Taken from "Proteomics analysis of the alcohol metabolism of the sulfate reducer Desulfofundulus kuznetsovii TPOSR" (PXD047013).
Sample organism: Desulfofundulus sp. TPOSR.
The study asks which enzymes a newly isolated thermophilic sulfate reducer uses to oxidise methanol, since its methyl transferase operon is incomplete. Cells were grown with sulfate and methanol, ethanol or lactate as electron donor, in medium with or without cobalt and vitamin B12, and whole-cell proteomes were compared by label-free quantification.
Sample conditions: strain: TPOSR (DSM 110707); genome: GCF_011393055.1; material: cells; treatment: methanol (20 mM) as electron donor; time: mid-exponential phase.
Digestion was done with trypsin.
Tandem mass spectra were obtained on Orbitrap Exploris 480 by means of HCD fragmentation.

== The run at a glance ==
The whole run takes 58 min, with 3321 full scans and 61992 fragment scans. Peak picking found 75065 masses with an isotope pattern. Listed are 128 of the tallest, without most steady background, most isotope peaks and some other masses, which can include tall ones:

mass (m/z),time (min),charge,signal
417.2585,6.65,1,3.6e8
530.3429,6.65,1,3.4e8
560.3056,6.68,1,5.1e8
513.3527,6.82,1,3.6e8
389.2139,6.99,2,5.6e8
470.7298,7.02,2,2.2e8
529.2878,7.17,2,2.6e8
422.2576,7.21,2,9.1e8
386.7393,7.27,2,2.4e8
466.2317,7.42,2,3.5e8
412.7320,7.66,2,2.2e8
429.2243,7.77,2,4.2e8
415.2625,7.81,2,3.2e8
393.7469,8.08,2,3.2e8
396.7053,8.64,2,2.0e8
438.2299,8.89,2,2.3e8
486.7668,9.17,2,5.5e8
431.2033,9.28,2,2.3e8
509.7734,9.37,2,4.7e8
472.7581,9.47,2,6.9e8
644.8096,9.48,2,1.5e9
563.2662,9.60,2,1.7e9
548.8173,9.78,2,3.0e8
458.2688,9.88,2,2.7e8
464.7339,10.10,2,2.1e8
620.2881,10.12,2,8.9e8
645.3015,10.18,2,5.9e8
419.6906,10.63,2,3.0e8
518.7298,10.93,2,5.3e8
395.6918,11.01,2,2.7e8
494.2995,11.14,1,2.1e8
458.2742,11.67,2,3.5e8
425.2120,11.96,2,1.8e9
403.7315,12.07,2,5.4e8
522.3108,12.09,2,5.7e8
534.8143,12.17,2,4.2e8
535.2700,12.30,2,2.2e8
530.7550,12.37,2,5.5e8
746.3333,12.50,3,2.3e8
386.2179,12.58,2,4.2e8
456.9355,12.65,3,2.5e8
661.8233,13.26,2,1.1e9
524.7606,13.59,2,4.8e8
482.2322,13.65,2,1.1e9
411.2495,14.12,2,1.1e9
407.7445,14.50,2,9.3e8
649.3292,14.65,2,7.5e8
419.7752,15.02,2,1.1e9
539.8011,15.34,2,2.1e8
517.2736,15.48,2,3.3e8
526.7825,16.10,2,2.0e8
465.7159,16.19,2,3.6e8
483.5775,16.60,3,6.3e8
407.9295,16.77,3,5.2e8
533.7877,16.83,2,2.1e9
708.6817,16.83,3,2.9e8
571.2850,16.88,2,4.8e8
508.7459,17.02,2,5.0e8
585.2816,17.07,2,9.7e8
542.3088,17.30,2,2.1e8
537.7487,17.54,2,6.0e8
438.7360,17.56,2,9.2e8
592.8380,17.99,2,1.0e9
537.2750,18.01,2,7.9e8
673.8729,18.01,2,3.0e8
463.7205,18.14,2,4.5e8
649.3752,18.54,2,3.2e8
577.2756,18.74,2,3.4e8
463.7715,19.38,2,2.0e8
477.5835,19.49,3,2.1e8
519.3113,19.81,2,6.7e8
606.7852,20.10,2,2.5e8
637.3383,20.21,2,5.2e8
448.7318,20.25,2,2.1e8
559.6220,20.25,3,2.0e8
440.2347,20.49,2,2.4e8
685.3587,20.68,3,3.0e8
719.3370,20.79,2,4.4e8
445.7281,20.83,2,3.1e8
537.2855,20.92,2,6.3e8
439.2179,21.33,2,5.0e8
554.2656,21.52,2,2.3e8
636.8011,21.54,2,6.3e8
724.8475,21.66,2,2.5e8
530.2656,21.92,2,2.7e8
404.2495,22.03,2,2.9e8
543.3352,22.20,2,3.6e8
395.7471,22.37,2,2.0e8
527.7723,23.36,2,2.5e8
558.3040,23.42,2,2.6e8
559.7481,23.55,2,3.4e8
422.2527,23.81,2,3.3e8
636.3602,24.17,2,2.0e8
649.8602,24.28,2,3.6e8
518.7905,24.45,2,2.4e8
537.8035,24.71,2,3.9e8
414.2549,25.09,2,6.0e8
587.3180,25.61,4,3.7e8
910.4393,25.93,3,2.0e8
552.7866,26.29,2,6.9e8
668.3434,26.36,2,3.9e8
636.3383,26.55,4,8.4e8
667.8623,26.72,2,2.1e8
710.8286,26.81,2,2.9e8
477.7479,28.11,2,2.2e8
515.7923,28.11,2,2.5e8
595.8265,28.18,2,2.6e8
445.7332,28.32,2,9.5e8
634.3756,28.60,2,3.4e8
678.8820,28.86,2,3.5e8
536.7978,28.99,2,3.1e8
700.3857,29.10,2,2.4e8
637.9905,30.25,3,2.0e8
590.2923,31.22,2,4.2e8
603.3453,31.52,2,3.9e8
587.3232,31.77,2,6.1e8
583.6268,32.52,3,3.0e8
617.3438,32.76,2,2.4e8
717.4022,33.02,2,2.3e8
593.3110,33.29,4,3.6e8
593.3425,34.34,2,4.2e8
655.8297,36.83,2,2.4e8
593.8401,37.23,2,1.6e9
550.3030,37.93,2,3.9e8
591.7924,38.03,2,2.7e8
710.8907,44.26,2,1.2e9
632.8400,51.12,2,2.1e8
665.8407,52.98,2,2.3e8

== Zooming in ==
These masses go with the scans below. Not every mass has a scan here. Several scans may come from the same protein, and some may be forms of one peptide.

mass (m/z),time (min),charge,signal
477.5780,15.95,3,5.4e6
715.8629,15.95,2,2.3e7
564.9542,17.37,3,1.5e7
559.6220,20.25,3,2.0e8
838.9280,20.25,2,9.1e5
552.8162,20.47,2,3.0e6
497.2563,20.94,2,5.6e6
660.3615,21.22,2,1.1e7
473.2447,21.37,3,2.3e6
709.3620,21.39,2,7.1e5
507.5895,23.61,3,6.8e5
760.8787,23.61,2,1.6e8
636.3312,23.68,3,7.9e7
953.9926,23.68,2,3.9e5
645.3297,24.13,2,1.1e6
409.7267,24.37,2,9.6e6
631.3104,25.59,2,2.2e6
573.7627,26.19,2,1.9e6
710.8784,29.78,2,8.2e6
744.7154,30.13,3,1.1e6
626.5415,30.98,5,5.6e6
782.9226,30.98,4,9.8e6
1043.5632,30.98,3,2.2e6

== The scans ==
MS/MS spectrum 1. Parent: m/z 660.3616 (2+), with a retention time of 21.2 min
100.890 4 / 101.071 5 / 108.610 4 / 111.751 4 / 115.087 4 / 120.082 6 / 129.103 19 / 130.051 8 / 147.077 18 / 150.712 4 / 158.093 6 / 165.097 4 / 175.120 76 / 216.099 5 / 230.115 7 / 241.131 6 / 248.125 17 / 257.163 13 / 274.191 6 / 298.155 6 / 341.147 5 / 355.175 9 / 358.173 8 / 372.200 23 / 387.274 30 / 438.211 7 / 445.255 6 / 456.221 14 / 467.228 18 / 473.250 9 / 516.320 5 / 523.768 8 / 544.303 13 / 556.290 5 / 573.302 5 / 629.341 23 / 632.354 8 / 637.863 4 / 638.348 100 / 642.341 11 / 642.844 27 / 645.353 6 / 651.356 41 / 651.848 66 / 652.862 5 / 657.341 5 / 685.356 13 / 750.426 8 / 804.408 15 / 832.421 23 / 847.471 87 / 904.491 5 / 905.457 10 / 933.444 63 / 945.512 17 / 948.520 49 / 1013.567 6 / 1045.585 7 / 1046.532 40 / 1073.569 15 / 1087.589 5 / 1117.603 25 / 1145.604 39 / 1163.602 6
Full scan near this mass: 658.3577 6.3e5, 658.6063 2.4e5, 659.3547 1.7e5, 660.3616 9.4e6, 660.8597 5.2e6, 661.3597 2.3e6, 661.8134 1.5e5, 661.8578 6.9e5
Assignment: GGTRTPSFELVR
Conf.: confident, 99%
Protein: CO-methylating acetyl-CoA synthase (SAMN02745219_00980, A0A1M6DN89, Desulfofundulus thermosubterraneus)
Matched peaks: 175.120 y(1); 274.191 y(2); 387.274 y(3); 516.320 y(4); 750.426 y(6); 847.471 y(7); 948.520 y(8); 216.099 b(3); 372.200 b(4); 473.250 b(5); 657.341 b(7); 804.408 b(8); 933.444 b(9); 467.228 b(9)++; 1046.532 b(10); 523.768 b(10)++; 1145.604 b(11); 573.302 b(11)++; 158.093 y(1)-NH3; 257.163 y(2)-NH3; 1087.589 y(9)-NH3; 544.303 y(9)-NH3++; 355.175 b(4)-NH3; 456.221 b(5)-NH3; 445.255 a(5); 629.341 a(7); 905.457 a(9); 1117.603 a(11); 651.356 prec-H2O++; 651.848 prec-NH3++; 120.082 F immonium

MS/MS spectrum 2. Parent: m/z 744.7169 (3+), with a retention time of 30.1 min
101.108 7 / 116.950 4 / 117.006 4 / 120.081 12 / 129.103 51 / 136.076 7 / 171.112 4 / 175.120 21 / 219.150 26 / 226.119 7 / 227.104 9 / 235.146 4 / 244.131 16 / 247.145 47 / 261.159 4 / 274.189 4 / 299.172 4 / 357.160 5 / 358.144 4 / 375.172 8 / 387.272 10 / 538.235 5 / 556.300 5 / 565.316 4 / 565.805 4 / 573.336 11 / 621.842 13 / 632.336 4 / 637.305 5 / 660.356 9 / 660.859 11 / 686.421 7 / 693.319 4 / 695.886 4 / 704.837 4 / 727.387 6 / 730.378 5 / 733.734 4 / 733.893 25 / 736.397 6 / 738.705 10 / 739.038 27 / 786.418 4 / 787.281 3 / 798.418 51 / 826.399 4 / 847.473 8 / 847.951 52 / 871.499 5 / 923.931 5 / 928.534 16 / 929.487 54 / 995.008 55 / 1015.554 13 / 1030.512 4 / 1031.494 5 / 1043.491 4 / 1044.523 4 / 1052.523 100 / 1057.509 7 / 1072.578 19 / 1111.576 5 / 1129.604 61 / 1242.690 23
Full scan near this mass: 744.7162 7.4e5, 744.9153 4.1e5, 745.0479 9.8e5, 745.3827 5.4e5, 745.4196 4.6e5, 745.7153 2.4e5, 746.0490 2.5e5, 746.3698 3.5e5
Against scan 1, the neutral mass is about 912.42 Da heavier. Shared peaks include that scan's y(1), y(2), y(3) and y(7).
Assignment: KDMYVEFGGTRTPSFELVR
Conf.: confident, 99%
Protein: CO-methylating acetyl-CoA synthase (SAMN02745219_00980, A0A1M6DN89, Desulfofundulus thermosubterraneus)
Matched peaks: 175.120 y(1); 274.189 y(2); 387.272 y(3); 847.473 y(7); 660.356 y(12)++; 733.893 y(13)++; 798.418 y(14)++; 847.951 y(15)++; 929.487 y(16)++; 995.008 y(17)++; 1052.523 y(18)++; 244.131 b(2); 375.172 b(3); 538.235 b(4); 637.305 b(5); 226.119 b(2)-H2O; 227.104 b(2)-NH3; 357.160 b(3)-H2O; 358.144 b(3)-NH3; 101.108 a(1); 738.705 prec-H2O+++; 739.038 prec-NH3+++; 120.081 F immonium; 136.076 Y immonium; 660.859 y(12)++ 13C

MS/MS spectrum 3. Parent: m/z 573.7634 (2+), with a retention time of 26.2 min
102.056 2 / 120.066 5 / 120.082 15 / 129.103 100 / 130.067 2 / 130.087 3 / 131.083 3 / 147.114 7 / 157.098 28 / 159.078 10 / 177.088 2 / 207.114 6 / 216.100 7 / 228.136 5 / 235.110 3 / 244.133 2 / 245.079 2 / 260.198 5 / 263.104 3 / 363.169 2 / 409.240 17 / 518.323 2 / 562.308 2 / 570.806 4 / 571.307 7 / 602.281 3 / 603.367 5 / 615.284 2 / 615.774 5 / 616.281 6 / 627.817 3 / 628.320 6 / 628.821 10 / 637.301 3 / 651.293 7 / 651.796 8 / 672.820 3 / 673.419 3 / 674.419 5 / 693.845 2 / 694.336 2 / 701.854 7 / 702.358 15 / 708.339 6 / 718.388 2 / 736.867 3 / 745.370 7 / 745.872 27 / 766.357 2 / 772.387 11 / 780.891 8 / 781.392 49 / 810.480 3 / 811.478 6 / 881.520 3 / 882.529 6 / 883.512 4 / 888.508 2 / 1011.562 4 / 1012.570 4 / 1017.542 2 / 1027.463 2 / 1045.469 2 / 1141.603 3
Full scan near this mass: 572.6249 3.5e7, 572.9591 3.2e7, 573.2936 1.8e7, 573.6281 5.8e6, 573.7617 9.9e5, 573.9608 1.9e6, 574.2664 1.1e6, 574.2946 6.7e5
Assignment: KDMYVEFGGT
Conf.: likely, 80%
Protein: CO-methylating acetyl-CoA synthase (SAMN02745219_00980, A0A1M6DN89, Desulfofundulus thermosubterraneus), if the peptide is right
Matched peaks: 120.066 y(1); 177.088 y(2); 244.133 b(2); 637.301 b(5); 766.357 b(6); 1027.463 b(9); 102.056 y(1)-H2O; 159.078 y(2)-H2O; 216.100 y(3)-H2O; 363.169 y(4)-H2O; 120.082 F immonium

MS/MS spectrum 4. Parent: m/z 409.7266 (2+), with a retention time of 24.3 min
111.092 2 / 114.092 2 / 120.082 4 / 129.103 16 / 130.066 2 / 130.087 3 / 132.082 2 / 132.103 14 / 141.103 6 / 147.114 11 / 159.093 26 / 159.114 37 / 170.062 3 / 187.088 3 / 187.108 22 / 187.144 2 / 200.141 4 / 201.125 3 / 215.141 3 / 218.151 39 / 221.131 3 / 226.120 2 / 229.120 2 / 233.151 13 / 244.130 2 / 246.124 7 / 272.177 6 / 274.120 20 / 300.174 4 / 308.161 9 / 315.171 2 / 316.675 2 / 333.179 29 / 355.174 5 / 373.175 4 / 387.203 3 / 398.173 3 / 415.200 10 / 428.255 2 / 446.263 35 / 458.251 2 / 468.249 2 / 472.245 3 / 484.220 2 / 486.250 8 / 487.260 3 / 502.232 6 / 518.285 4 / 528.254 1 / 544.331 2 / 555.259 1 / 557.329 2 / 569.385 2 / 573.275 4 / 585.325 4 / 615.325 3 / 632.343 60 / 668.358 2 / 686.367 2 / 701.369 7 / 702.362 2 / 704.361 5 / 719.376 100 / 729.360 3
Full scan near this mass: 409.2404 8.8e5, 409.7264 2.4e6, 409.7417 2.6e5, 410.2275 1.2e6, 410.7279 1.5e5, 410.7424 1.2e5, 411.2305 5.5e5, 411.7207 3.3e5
Assignment: VSWLDAK
Conf.: confident, 99%
Protein: CO-methylating acetyl-CoA synthase (SAMN02745219_00980, A0A1M6DN89, Desulfofundulus thermosubterraneus)
Matched peaks: 147.114 y(1); 218.151 y(2); 333.179 y(3); 446.263 y(4); 632.343 y(5); 316.675 y(5)++; 719.376 y(6); 187.108 b(2); 129.103 y(1)-H2O; 130.087 y(1)-NH3; 200.141 y(2)-H2O; 201.125 y(2)-NH3; 315.171 y(3)-H2O; 428.255 y(4)-H2O; 308.161 y(5)-NH3++; 701.369 y(6)-H2O; 355.174 b(3)-H2O; 159.114 a(2); 229.120 internal LD; 246.124 internal SW-CO; 272.177 internal WL-CO; 274.120 internal SW; 300.174 internal WL; 387.203 internal SWL; 415.200 internal WLD; 502.232 internal SWLD; 159.093 W immonium

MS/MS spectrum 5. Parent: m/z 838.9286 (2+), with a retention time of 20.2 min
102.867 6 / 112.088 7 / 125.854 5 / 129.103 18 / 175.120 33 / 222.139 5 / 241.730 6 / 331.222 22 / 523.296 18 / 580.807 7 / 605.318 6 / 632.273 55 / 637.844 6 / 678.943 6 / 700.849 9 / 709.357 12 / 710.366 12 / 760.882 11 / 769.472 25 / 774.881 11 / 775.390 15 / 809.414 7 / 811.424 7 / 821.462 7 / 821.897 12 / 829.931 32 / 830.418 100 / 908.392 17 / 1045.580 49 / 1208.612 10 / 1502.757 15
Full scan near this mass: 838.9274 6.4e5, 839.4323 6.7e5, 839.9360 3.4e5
Assignment: KMQEDFEPVLERR
Conf.: confident, 99%
Protein: CO-methylating acetyl-CoA synthase (SAMN02745219_00980, A0A1M6DN89, Desulfofundulus thermosubterraneus)
Matched peaks: 175.120 y(1); 331.222 y(2); 769.472 y(6); 1045.580 y(8); 523.296 y(8)++; 580.807 y(9)++; 709.357 y(11)++; 774.881 y(12)++; 632.273 b(5); 908.392 b(7); 700.849 y(11)-NH3++; 829.931 prec-H2O++; 830.418 prec-NH3++; 112.088 R-NH3 immonium

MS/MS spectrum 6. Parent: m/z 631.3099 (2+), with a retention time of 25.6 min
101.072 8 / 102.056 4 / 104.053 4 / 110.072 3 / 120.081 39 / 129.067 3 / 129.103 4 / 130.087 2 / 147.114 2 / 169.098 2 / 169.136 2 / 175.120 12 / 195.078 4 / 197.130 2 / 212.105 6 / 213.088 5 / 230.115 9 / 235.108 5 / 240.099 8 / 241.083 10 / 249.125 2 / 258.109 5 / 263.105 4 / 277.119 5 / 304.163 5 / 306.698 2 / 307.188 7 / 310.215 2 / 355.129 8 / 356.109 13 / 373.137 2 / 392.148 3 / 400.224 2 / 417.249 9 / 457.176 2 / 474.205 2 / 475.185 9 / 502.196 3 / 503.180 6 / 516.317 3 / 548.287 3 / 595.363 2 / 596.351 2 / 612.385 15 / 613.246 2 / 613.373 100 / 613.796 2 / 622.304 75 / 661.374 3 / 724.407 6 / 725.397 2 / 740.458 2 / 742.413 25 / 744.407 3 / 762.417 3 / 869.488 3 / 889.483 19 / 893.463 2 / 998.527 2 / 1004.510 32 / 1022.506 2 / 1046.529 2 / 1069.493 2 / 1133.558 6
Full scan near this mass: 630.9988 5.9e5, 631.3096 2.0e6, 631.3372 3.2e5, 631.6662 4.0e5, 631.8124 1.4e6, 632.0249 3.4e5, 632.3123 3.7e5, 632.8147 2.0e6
Assignment: QEDFEPVLER
Conf.: confident, 99%
Protein: CO-methylating acetyl-CoA synthase (SAMN02745219_00980, A0A1M6DN89, Desulfofundulus thermosubterraneus)
Matched peaks: 175.120 y(1); 304.163 y(2); 417.249 y(3); 516.317 y(4); 613.373 y(5); 307.188 y(5)++; 742.413 y(6); 889.483 y(7); 1004.510 y(8); 1133.558 y(9); 258.109 b(2); 373.137 b(3); 400.224 y(3)-NH3; 595.363 y(5)-H2O; 724.407 y(6)-H2O; 240.099 b(2)-H2O; 241.083 b(2)-NH3; 355.129 b(3)-H2O; 356.109 b(3)-NH3; 502.196 b(4)-H2O; 503.180 b(4)-NH3; 1069.493 b(9)-H2O; 101.072 a(1); 230.115 a(2); 622.304 prec-H2O++; 169.136 internal PV-CO; 197.130 internal PV; 235.108 internal DF-CO; 249.125 internal FE-CO; 263.105 internal DF; 277.119 internal FE; 310.215 internal PVL; 392.148 internal EDF; 102.056 E immonium; 120.081 F immonium

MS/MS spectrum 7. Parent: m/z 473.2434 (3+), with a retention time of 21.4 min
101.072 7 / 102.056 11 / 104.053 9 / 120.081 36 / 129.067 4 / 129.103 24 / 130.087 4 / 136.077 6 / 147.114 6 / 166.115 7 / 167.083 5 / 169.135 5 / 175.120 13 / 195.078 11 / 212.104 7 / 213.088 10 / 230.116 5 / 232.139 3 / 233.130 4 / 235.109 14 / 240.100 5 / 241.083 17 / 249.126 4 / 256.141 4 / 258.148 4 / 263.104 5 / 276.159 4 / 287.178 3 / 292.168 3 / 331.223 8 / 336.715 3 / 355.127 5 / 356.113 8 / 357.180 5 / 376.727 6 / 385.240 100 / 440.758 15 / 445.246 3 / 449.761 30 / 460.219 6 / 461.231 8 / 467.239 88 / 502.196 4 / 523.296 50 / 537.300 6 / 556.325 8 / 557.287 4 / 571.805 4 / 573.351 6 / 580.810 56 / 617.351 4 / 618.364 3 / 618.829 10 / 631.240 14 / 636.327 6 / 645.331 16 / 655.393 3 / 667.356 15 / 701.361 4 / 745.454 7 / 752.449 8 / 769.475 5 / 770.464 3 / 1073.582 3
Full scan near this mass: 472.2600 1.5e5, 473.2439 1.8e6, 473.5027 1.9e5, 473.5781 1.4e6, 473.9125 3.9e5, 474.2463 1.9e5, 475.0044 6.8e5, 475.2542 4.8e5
Relative to scan 6, the neutral mass is about 156.10 Da heavier. Recurring here: that scan's y(1). Shifted by that mass, divided by the ion's charge: that scan's y(3) to 573.351 (y(4) here), y(5) to 769.475 (y(6) here), y(5)++ to 385.240 (y(6)++ here).
Assignment: QEDFEPVLERR
Conf.: confident, 99%
Protein: CO-methylating acetyl-CoA synthase (SAMN02745219_00980, A0A1M6DN89, Desulfofundulus thermosubterraneus)
Matched peaks: 175.120 y(1); 331.223 y(2); 166.115 y(2)++; 573.351 y(4); 287.178 y(4)++; 336.715 y(5)++; 769.475 y(6); 385.240 y(6)++; 449.761 y(7)++; 523.296 y(8)++; 580.810 y(9)++; 645.331 y(10)++; 556.325 y(4)-NH3; 655.393 y(5)-NH3; 752.449 y(6)-NH3; 376.727 y(6)-NH3++; 440.758 y(7)-H2O++; 571.805 y(9)-H2O++; 636.327 y(10)-H2O++; 240.100 b(2)-H2O; 241.083 b(2)-NH3; 355.127 b(3)-H2O; 356.113 b(3)-NH3; 502.196 b(4)-H2O; 631.240 b(5)-H2O; 101.072 a(1); 230.116 a(2); 467.239 prec-H2O+++; 235.109 internal DF-CO; 263.104 internal DF; 102.056 E immonium; 120.081 F immonium

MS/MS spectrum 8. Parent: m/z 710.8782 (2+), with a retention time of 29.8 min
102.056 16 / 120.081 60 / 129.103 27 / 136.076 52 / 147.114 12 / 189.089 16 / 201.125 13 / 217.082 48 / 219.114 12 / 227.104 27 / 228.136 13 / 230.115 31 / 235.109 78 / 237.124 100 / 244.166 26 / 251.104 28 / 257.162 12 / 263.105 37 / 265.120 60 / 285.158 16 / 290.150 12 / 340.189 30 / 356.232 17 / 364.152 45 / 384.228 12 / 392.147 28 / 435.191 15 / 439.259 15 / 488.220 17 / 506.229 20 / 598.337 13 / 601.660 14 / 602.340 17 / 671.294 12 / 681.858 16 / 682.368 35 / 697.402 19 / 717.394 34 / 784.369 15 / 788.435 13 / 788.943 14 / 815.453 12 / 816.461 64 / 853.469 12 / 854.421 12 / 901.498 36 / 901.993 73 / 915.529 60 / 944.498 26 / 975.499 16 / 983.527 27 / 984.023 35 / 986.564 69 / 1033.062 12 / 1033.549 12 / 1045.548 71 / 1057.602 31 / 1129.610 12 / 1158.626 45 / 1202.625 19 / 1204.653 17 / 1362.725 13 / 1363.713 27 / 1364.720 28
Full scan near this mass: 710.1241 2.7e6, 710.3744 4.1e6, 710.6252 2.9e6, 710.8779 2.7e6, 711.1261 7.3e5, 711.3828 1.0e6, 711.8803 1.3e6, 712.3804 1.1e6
Assignment: SEFAAVVDRVQVT
Conf.: confident, 99%
Protein: CO-methylating acetyl-CoA synthase (SAMN02745219_00980, A0A1M6DN89, Desulfofundulus thermosubterraneus)
Matched peaks: 717.394 y(6); 816.461 y(7); 915.529 y(8); 986.564 y(9); 1057.602 y(10); 1204.653 y(11); 217.082 b(2); 364.152 b(3); 435.191 b(4); 506.229 b(5); 975.499 b(9); 1202.625 b(11); 102.056 y(1)-H2O; 201.125 y(2)-H2O; 488.220 b(5)-H2O; 189.089 a(2); 290.150 internal FAA; 120.081 F immonium

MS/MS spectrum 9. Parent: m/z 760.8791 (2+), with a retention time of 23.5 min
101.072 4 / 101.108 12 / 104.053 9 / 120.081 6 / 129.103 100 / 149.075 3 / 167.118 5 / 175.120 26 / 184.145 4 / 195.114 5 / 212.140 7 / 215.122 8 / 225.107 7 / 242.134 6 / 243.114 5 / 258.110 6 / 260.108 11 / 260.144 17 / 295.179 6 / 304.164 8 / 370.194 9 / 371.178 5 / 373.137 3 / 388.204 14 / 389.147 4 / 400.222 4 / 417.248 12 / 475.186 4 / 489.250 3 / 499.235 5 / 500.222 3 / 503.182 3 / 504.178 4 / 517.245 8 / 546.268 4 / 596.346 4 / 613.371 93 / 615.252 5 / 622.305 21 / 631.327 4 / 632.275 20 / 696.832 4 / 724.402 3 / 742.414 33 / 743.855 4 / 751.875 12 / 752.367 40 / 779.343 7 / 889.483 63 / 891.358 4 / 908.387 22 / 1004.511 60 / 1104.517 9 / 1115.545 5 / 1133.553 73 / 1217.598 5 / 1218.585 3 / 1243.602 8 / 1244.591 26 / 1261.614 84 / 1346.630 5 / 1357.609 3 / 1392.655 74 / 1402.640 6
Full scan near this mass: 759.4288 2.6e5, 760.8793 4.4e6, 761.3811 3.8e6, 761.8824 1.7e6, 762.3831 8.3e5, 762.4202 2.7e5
Compared with scan 5, this peptide measures about 156.10 Da lighter. Shared peaks include scan 5's b(5), b(7) and y(1). Shifted by that mass, divided by the ion's charge: scan 5's y(6) to 613.371 (y(5) here), y(8) to 889.483 (y(7) here), y(12)++ to 696.832 (y(11)++ here).
Assignment: KMQEDFEPVLER
Conf.: confident, 99%
Protein: CO-methylating acetyl-CoA synthase (SAMN02745219_00980, A0A1M6DN89, Desulfofundulus thermosubterraneus)
Matched peaks: 175.120 y(1); 304.164 y(2); 417.248 y(3); 613.371 y(5); 742.414 y(6); 889.483 y(7); 1004.511 y(8); 1133.553 y(9); 1261.614 y(10); 1392.655 y(11); 696.832 y(11)++; 260.144 b(2); 388.204 b(3); 517.245 b(4); 632.275 b(5); 779.343 b(6); 908.387 b(7); 1104.517 b(9); 1217.598 b(10); 1346.630 b(11); 400.222 y(3)-NH3; 596.346 y(5)-NH3; 724.402 y(6)-H2O; 1115.545 y(9)-H2O; 1243.602 y(10)-H2O; 1244.591 y(10)-NH3; 622.305 y(10)-H2O++; 242.134 b(2)-H2O; 370.194 b(3)-H2O; 371.178 b(3)-NH3; 499.235 b(4)-H2O; 500.222 b(4)-NH3; 615.252 b(5)-NH3; 891.358 b(7)-NH3; 101.108 a(1); 489.250 a(4); 751.875 prec-H2O++; 752.367 prec-NH3++; 258.110 internal QE; 260.108 internal MQ; 373.137 internal QED; 504.178 internal MQED; 101.072 Q immonium; 104.053 M immonium; 120.081 F immonium

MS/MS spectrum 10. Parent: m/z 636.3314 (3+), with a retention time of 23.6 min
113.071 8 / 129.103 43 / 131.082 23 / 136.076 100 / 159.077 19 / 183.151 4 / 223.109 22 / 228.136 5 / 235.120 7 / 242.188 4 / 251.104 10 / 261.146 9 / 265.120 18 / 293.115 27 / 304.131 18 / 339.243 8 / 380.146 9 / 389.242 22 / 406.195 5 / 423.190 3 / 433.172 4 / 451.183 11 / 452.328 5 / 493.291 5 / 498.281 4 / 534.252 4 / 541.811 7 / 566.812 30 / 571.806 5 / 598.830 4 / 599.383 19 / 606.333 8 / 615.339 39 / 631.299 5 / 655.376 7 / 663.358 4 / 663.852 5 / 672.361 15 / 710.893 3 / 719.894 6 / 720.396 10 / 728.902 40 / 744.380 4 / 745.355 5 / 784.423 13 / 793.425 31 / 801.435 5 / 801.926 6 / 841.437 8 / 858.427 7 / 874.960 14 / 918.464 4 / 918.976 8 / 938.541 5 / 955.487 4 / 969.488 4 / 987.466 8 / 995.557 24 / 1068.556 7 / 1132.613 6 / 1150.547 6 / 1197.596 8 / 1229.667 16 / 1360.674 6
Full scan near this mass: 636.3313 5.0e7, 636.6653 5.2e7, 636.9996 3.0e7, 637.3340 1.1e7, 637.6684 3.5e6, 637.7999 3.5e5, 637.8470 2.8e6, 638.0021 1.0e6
Assignment: ASYEINPHGPNQPIKLE
Conf.: confident, 99%
Protein: CO-methylating acetyl-CoA synthase (SAMN02745219_00980, A0A1M6DN89, Desulfofundulus thermosubterraneus)
Matched peaks: 261.146 y(2); 389.242 y(3); 599.383 y(5); 938.541 y(8); 995.557 y(9); 498.281 y(9)++; 1132.613 y(10); 566.812 y(10)++; 1229.667 y(11); 615.339 y(11)++; 672.361 y(12)++; 728.902 y(13)++; 793.425 y(14)++; 874.960 y(15)++; 918.464 y(16)++; 159.077 b(2); 451.183 b(4); 606.333 y(11)-H2O++; 663.358 y(12)-H2O++; 663.852 y(12)-NH3++; 719.894 y(13)-H2O++; 720.396 y(13)-NH3++; 784.423 y(14)-H2O++; 304.131 b(3)-H2O; 433.172 b(4)-H2O; 131.082 a(2); 423.190 a(4); 223.109 internal SY-CO; 228.136 internal IN; 235.120 internal PH; 242.188 internal IK; 251.104 internal SY; 265.120 internal YE-CO; 293.115 internal YE; 339.243 internal PIK; 380.146 internal SYE; 452.328 internal PIKL; 631.299 internal PHGPNQ; 136.076 Y immonium

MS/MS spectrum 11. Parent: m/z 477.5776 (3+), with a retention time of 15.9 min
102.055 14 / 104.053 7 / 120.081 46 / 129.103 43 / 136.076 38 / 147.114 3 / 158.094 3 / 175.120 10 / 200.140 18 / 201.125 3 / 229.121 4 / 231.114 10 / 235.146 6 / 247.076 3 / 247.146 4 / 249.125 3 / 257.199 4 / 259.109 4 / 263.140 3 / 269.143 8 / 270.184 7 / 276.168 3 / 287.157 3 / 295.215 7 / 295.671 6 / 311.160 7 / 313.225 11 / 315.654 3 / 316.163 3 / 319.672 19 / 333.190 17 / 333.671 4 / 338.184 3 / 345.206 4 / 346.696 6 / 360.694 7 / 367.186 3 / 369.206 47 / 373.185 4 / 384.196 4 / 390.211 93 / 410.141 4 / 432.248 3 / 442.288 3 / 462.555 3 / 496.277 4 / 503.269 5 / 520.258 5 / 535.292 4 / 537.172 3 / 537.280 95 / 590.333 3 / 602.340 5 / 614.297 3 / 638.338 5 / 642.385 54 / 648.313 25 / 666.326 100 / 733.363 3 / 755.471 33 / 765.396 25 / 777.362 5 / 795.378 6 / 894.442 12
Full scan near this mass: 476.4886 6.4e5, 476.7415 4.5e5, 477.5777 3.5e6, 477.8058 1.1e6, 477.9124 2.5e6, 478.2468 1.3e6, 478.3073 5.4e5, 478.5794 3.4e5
Assignment: KKDMYVEFGGTR
Conf.: confident, 99%
Protein: CO-methylating acetyl-CoA synthase (SAMN02745219_00980, A0A1M6DN89, Desulfofundulus thermosubterraneus)
Matched peaks: 175.120 y(1); 276.168 y(2); 333.190 y(3); 390.211 y(4); 537.280 y(5); 269.143 y(5)++; 257.199 b(2); 129.103 b(2)++; 503.269 b(4); 666.326 b(5); 333.671 b(5)++; 765.396 b(6); 894.442 b(7); 158.094 y(1)-NH3; 316.163 y(3)-NH3; 373.185 y(4)-NH3; 520.258 y(5)-NH3; 638.338 a(5); 201.125 internal VE-CO; 229.121 internal VE; 235.146 internal YV-CO; 247.076 internal DM; 263.140 internal YV; 410.141 internal DMY; 102.055 E immonium; 104.053 M immonium; 120.081 F immonium; 136.076 Y immonium

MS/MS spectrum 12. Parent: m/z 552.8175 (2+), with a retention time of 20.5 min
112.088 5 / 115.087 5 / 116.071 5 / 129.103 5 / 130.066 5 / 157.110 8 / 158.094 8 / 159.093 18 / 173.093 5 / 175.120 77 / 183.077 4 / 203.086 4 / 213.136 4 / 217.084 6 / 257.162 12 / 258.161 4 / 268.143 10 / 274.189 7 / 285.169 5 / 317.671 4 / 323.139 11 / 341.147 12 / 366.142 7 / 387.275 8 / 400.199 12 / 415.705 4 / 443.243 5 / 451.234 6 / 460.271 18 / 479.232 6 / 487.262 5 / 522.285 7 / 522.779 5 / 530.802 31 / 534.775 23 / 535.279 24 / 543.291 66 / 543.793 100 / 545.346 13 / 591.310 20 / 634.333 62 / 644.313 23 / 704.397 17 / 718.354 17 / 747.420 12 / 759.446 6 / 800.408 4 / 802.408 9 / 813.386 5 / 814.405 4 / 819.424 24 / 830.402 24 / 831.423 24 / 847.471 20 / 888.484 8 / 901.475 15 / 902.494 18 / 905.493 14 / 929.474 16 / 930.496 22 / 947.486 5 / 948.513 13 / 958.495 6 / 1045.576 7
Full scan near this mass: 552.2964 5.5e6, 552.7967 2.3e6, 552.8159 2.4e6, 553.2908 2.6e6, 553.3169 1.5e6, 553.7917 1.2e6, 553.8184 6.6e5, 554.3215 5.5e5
Compared with scan 1, the neutral mass is about 215.09 Da lighter. Shared peaks include that scan's y(1), y(2), y(3), y(7) and y(8). Shifted by that mass: scan 1's b(5) to 258.161 (b(2) here), b(9) to 718.354 (b(6) here), b(11) to 930.496 (b(8) here).
Assignment: RTPSFELVR
Conf.: confident, 98%
Protein: CO-methylating acetyl-CoA synthase (SAMN02745219_00980, A0A1M6DN89, Desulfofundulus thermosubterraneus)
Matched peaks: 175.120 y(1); 274.189 y(2); 387.275 y(3); 847.471 y(7); 948.513 y(8); 258.161 b(2); 718.354 b(6); 831.423 b(7); 930.496 b(8); 157.110 y(1)-H2O; 158.094 y(1)-NH3; 257.162 y(2)-NH3; 814.405 b(7)-NH3; 112.088 R-NH3 immonium

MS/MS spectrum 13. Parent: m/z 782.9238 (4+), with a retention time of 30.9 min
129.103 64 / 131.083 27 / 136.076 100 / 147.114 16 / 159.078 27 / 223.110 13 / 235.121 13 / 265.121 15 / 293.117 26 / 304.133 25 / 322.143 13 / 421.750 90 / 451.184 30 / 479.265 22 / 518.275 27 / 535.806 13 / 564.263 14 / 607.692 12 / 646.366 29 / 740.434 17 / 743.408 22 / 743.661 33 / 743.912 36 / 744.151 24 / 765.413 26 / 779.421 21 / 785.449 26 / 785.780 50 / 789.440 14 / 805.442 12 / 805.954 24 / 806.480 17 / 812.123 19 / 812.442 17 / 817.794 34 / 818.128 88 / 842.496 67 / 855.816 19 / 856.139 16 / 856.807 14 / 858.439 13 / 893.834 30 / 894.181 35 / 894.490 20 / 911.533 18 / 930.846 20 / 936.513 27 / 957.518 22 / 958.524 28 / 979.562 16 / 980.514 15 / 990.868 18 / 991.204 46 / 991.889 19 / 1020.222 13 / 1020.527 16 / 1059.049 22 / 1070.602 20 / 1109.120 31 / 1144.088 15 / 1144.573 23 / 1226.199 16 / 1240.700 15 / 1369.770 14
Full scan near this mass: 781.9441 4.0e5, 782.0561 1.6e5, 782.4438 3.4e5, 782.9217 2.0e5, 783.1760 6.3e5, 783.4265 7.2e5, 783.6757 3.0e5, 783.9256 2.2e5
Compared with scan 10, the neutral mass is about 1221.69 Da heavier. Shared peaks include that scan's b(2) and b(4). Shifted by that mass, divided by the ion's charge: that scan's y(9)++ to 1109.120 (y(20)++ here), y(11)++ to 1226.199 (y(22)++ here).
Assignment: ASYEINPHGPNQPIKLEGLIDPVKGQWK
Conf.: confident, 99%
Protein: CO-methylating acetyl-CoA synthase (SAMN02745219_00980, A0A1M6DN89, Desulfofundulus thermosubterraneus)
Matched peaks: 147.114 y(1); 518.275 y(4); 646.366 y(5); 842.496 y(7); 421.750 y(7)++; 957.518 y(8); 479.265 y(8)++; 1070.602 y(9); 535.806 y(9)++; 1240.700 y(11); 1369.770 y(12); 805.954 y(14)++; 607.692 y(16)+++; 1109.120 y(20)++; 785.449 y(21)+++; 1226.199 y(22)++; 817.794 y(22)+++; 855.816 y(23)+++; 936.513 y(25)+++; 990.868 y(26)+++; 743.408 y(26)++++; 159.078 b(2); 322.143 b(3); 451.184 b(4); 564.263 b(5); 1144.088 b(21)++; 129.103 y(1)-H2O; 304.133 b(3)-H2O; 131.083 a(2); 235.121 internal PH; 265.121 internal YE-CO; 293.117 internal YE; 136.076 Y immonium; 743.661 y(26)++++ 13C; 743.912 y(26)++++ 13C2; 785.780 y(21)+++ 13C; 818.128 y(22)+++ 13C; 991.204 y(26)+++ 13C

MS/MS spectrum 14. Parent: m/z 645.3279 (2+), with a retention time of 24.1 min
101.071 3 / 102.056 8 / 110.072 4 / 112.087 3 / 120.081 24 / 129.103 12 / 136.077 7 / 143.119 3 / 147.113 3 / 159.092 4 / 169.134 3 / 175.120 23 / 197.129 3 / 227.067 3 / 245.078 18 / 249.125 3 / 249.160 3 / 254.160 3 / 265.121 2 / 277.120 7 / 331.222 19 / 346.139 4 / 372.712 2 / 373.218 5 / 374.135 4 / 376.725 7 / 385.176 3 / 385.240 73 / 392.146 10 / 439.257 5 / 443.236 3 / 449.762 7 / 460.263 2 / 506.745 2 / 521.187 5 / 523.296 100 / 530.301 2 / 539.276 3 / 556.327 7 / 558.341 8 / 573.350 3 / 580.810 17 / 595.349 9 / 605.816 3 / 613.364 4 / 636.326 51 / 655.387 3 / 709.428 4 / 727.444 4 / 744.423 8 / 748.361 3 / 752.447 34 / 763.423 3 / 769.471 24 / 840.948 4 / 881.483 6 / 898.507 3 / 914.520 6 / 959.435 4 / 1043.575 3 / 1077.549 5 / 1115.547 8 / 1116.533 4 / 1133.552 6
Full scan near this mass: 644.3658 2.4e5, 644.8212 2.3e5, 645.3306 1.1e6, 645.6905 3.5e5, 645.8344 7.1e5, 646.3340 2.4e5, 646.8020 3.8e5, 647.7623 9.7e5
Compared with scan 7, this peptide measures about 128.07 Da lighter. Shared peaks include scan 7's y(1), y(2), y(4), y(6), y(6)++, y(7)++, y(8)++ and y(9)++.
Assignment: EDFEPVLERR
Conf.: probable, 90%
Protein: CO-methylating acetyl-CoA synthase (SAMN02745219_00980, A0A1M6DN89, Desulfofundulus thermosubterraneus)
Matched peaks: 175.120 y(1); 331.222 y(2); 460.263 y(3); 573.350 y(4); 769.471 y(6); 385.240 y(6)++; 898.507 y(7); 449.762 y(7)++; 523.296 y(8)++; 580.810 y(9)++; 245.078 b(2); 392.146 b(3); 521.187 b(4); 959.435 b(8); 1115.547 b(9); 443.236 y(3)-NH3; 556.327 y(4)-NH3; 655.387 y(5)-NH3; 752.447 y(6)-NH3; 376.725 y(6)-NH3++; 881.483 y(7)-NH3; 227.067 b(2)-H2O; 374.135 b(3)-H2O; 102.056 a(1); 636.326 prec-H2O++; 169.134 internal PV-CO; 197.129 internal PV; 249.125 internal FE-CO; 277.120 internal FE; 439.257 internal EPVL; 112.087 R-NH3 immonium; 120.081 F immonium

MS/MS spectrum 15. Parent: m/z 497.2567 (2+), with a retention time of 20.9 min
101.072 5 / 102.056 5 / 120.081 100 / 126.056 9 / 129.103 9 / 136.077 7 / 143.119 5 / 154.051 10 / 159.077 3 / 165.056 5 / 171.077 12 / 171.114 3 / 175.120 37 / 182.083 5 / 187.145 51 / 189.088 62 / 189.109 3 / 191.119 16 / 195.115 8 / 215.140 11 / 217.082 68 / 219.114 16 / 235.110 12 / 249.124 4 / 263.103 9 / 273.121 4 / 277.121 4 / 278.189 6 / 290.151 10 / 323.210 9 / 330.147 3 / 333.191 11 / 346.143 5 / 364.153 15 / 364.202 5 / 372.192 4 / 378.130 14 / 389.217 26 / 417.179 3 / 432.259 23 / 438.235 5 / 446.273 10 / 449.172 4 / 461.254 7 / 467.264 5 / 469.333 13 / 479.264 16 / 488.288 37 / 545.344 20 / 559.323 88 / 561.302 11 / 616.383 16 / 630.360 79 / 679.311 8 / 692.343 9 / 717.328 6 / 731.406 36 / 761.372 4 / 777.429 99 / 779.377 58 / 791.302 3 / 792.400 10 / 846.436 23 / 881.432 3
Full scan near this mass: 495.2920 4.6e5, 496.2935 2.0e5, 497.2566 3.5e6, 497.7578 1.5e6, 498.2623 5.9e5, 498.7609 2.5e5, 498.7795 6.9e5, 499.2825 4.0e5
Compared with scan 8, the neutral mass is about 427.24 Da lighter. Recurring here: that scan's b(2) and b(3). Shifted by that mass: scan 8's y(7) to 389.217 (y(3) here), y(8) to 488.288 (y(4) here), y(9) to 559.323 (y(5) here), y(10) to 630.360 (y(6) here).
Assignment: SEFAAVVDR
Conf.: confident, 99%
Protein: CO-methylating acetyl-CoA synthase (SAMN02745219_00980, A0A1M6DN89, Desulfofundulus thermosubterraneus)
Matched peaks: 175.120 y(1); 389.217 y(3); 488.288 y(4); 559.323 y(5); 630.360 y(6); 777.429 y(7); 217.082 b(2); 364.153 b(3); 273.121 y(2)-NH3; 372.192 y(3)-NH3; 346.143 b(3)-H2O; 417.179 b(4)-H2O; 189.088 a(2); 143.119 internal AV-CO; 171.114 internal AV; 191.119 internal FA-CO; 219.114 internal FA; 249.124 internal EF-CO; 277.121 internal EF; 290.151 internal FAA; 102.056 E immonium; 120.081 F immonium

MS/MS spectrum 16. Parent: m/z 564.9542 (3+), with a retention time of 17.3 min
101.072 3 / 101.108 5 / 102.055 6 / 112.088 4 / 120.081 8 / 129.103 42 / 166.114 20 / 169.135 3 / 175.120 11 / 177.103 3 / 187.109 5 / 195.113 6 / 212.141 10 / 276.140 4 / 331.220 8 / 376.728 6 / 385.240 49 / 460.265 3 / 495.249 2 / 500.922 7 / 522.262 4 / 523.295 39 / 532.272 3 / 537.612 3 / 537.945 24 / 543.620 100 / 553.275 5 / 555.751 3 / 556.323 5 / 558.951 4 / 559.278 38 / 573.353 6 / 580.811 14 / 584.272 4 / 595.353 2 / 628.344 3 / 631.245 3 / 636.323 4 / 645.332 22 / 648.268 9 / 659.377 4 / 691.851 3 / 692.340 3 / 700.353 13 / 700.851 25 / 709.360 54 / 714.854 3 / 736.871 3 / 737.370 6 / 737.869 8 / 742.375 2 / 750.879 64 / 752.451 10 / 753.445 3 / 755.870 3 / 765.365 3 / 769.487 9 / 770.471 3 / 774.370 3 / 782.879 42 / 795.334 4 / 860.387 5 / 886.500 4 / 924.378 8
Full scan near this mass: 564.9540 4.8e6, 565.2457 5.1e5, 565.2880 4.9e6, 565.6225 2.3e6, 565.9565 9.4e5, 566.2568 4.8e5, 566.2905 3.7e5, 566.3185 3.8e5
Compared with scan 5, the neutral mass is about 16.00 Da heavier. Recurring here: scan 5's y(1), y(2), y(8)++, y(9)++ and y(11)++. Shifted by that mass, divided by the ion's charge: scan 5's b(5) to 648.268, b(7) to 924.378, y(12)++ to 782.879.
Assignment: KM[Oxidation]QEDFEPVLERR
Conf.: confident, 99%
Protein: CO-methylating acetyl-CoA synthase (SAMN02745219_00980, A0A1M6DN89, Desulfofundulus thermosubterraneus)
Matched peaks: 175.120 y(1); 331.220 y(2); 166.114 y(2)++; 460.265 y(3); 573.353 y(4); 385.240 y(6)++; 523.295 y(8)++; 580.811 y(9)++; 645.332 y(10)++; 709.360 y(11)++; 782.879 y(12)++; 276.140 b(2); 648.268 b(5); 795.334 b(6); 924.378 b(7); 556.323 y(4)-NH3; 752.451 y(6)-NH3; 376.728 y(6)-NH3++; 636.323 y(10)-H2O++; 700.353 y(11)-H2O++; 700.851 y(11)-NH3++; 750.879 y(12)-CH4SO++; 774.370 y(12)-NH3++; 212.141 b(2)-CH4SO; 584.272 b(5)-CH4SO; 631.245 b(5)-NH3; 860.387 b(7)-CH4SO; 101.108 a(1); 543.620 prec-CH4SO+++; 558.951 prec-H2O+++; 559.278 prec-NH3+++; 101.072 Q immonium; 102.055 E immonium; 112.088 R-NH3 immonium; 120.081 F immonium

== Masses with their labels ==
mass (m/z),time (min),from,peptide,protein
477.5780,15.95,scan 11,KKDMYVEFGGTR,CO-methylating acetyl-CoA synthase (A0A1M6DN89)
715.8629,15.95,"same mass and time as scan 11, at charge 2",KKDMYVEFGGTR,CO-methylating acetyl-CoA synthase (A0A1M6DN89)
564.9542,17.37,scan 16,KM[Oxidation]QEDFEPVLERR,CO-methylating acetyl-CoA synthase (A0A1M6DN89)
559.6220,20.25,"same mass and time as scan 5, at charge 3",KMQEDFEPVLERR,CO-methylating acetyl-CoA synthase (A0A1M6DN89)
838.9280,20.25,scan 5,KMQEDFEPVLERR,CO-methylating acetyl-CoA synthase (A0A1M6DN89)
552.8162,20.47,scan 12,RTPSFELVR,CO-methylating acetyl-CoA synthase (A0A1M6DN89)
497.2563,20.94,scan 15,SEFAAVVDR,CO-methylating acetyl-CoA synthase (A0A1M6DN89)
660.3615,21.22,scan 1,GGTRTPSFELVR,CO-methylating acetyl-CoA synthase (A0A1M6DN89)
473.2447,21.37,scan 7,QEDFEPVLERR,CO-methylating acetyl-CoA synthase (A0A1M6DN89)
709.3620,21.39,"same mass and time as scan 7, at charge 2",QEDFEPVLERR,CO-methylating acetyl-CoA synthase (A0A1M6DN89)
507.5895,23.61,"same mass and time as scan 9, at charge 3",KMQEDFEPVLER,CO-methylating acetyl-CoA synthase (A0A1M6DN89)
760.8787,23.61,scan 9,KMQEDFEPVLER,CO-methylating acetyl-CoA synthase (A0A1M6DN89)
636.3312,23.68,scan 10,ASYEINPHGPNQPIKLE,CO-methylating acetyl-CoA synthase (A0A1M6DN89)
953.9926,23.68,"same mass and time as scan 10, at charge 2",ASYEINPHGPNQPIKLE,CO-methylating acetyl-CoA synthase (A0A1M6DN89)
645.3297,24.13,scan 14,EDFEPVLERR,CO-methylating acetyl-CoA synthase (A0A1M6DN89)
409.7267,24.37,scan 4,VSWLDAK,CO-methylating acetyl-CoA synthase (A0A1M6DN89)
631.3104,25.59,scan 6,QEDFEPVLER,CO-methylating acetyl-CoA synthase (A0A1M6DN89)
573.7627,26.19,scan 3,KDMYVEFGGT (uncertain),"CO-methylating acetyl-CoA synthase (A0A1M6DN89), if the peptide is right"
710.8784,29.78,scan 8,SEFAAVVDRVQVT,CO-methylating acetyl-CoA synthase (A0A1M6DN89)
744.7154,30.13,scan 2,KDMYVEFGGTRTPSFELVR,CO-methylating acetyl-CoA synthase (A0A1M6DN89)
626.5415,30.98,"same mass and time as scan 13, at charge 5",ASYEINPHGPNQPIKLEGLIDPVKGQWK,CO-methylating acetyl-CoA synthase (A0A1M6DN89)
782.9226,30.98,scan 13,ASYEINPHGPNQPIKLEGLIDPVKGQWK,CO-methylating acetyl-CoA synthase (A0A1M6DN89)
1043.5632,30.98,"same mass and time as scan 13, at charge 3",ASYEINPHGPNQPIKLEGLIDPVKGQWK,CO-methylating acetyl-CoA synthase (A0A1M6DN89)

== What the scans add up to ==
- Scans 1, 2, 4, 5, 6, 7, 8, 9, 10, 11, 12, 13, 14, 15 and 16: 14 peptides of CO-methylating acetyl-CoA synthase (SAMN02745219_00980, A0A1M6DN89, Desulfofundulus thermosubterraneus). These scans cover residues 338-357, 397-409, 457-469 and 534-568 of its 732 residues. Scan 3 may belong here too.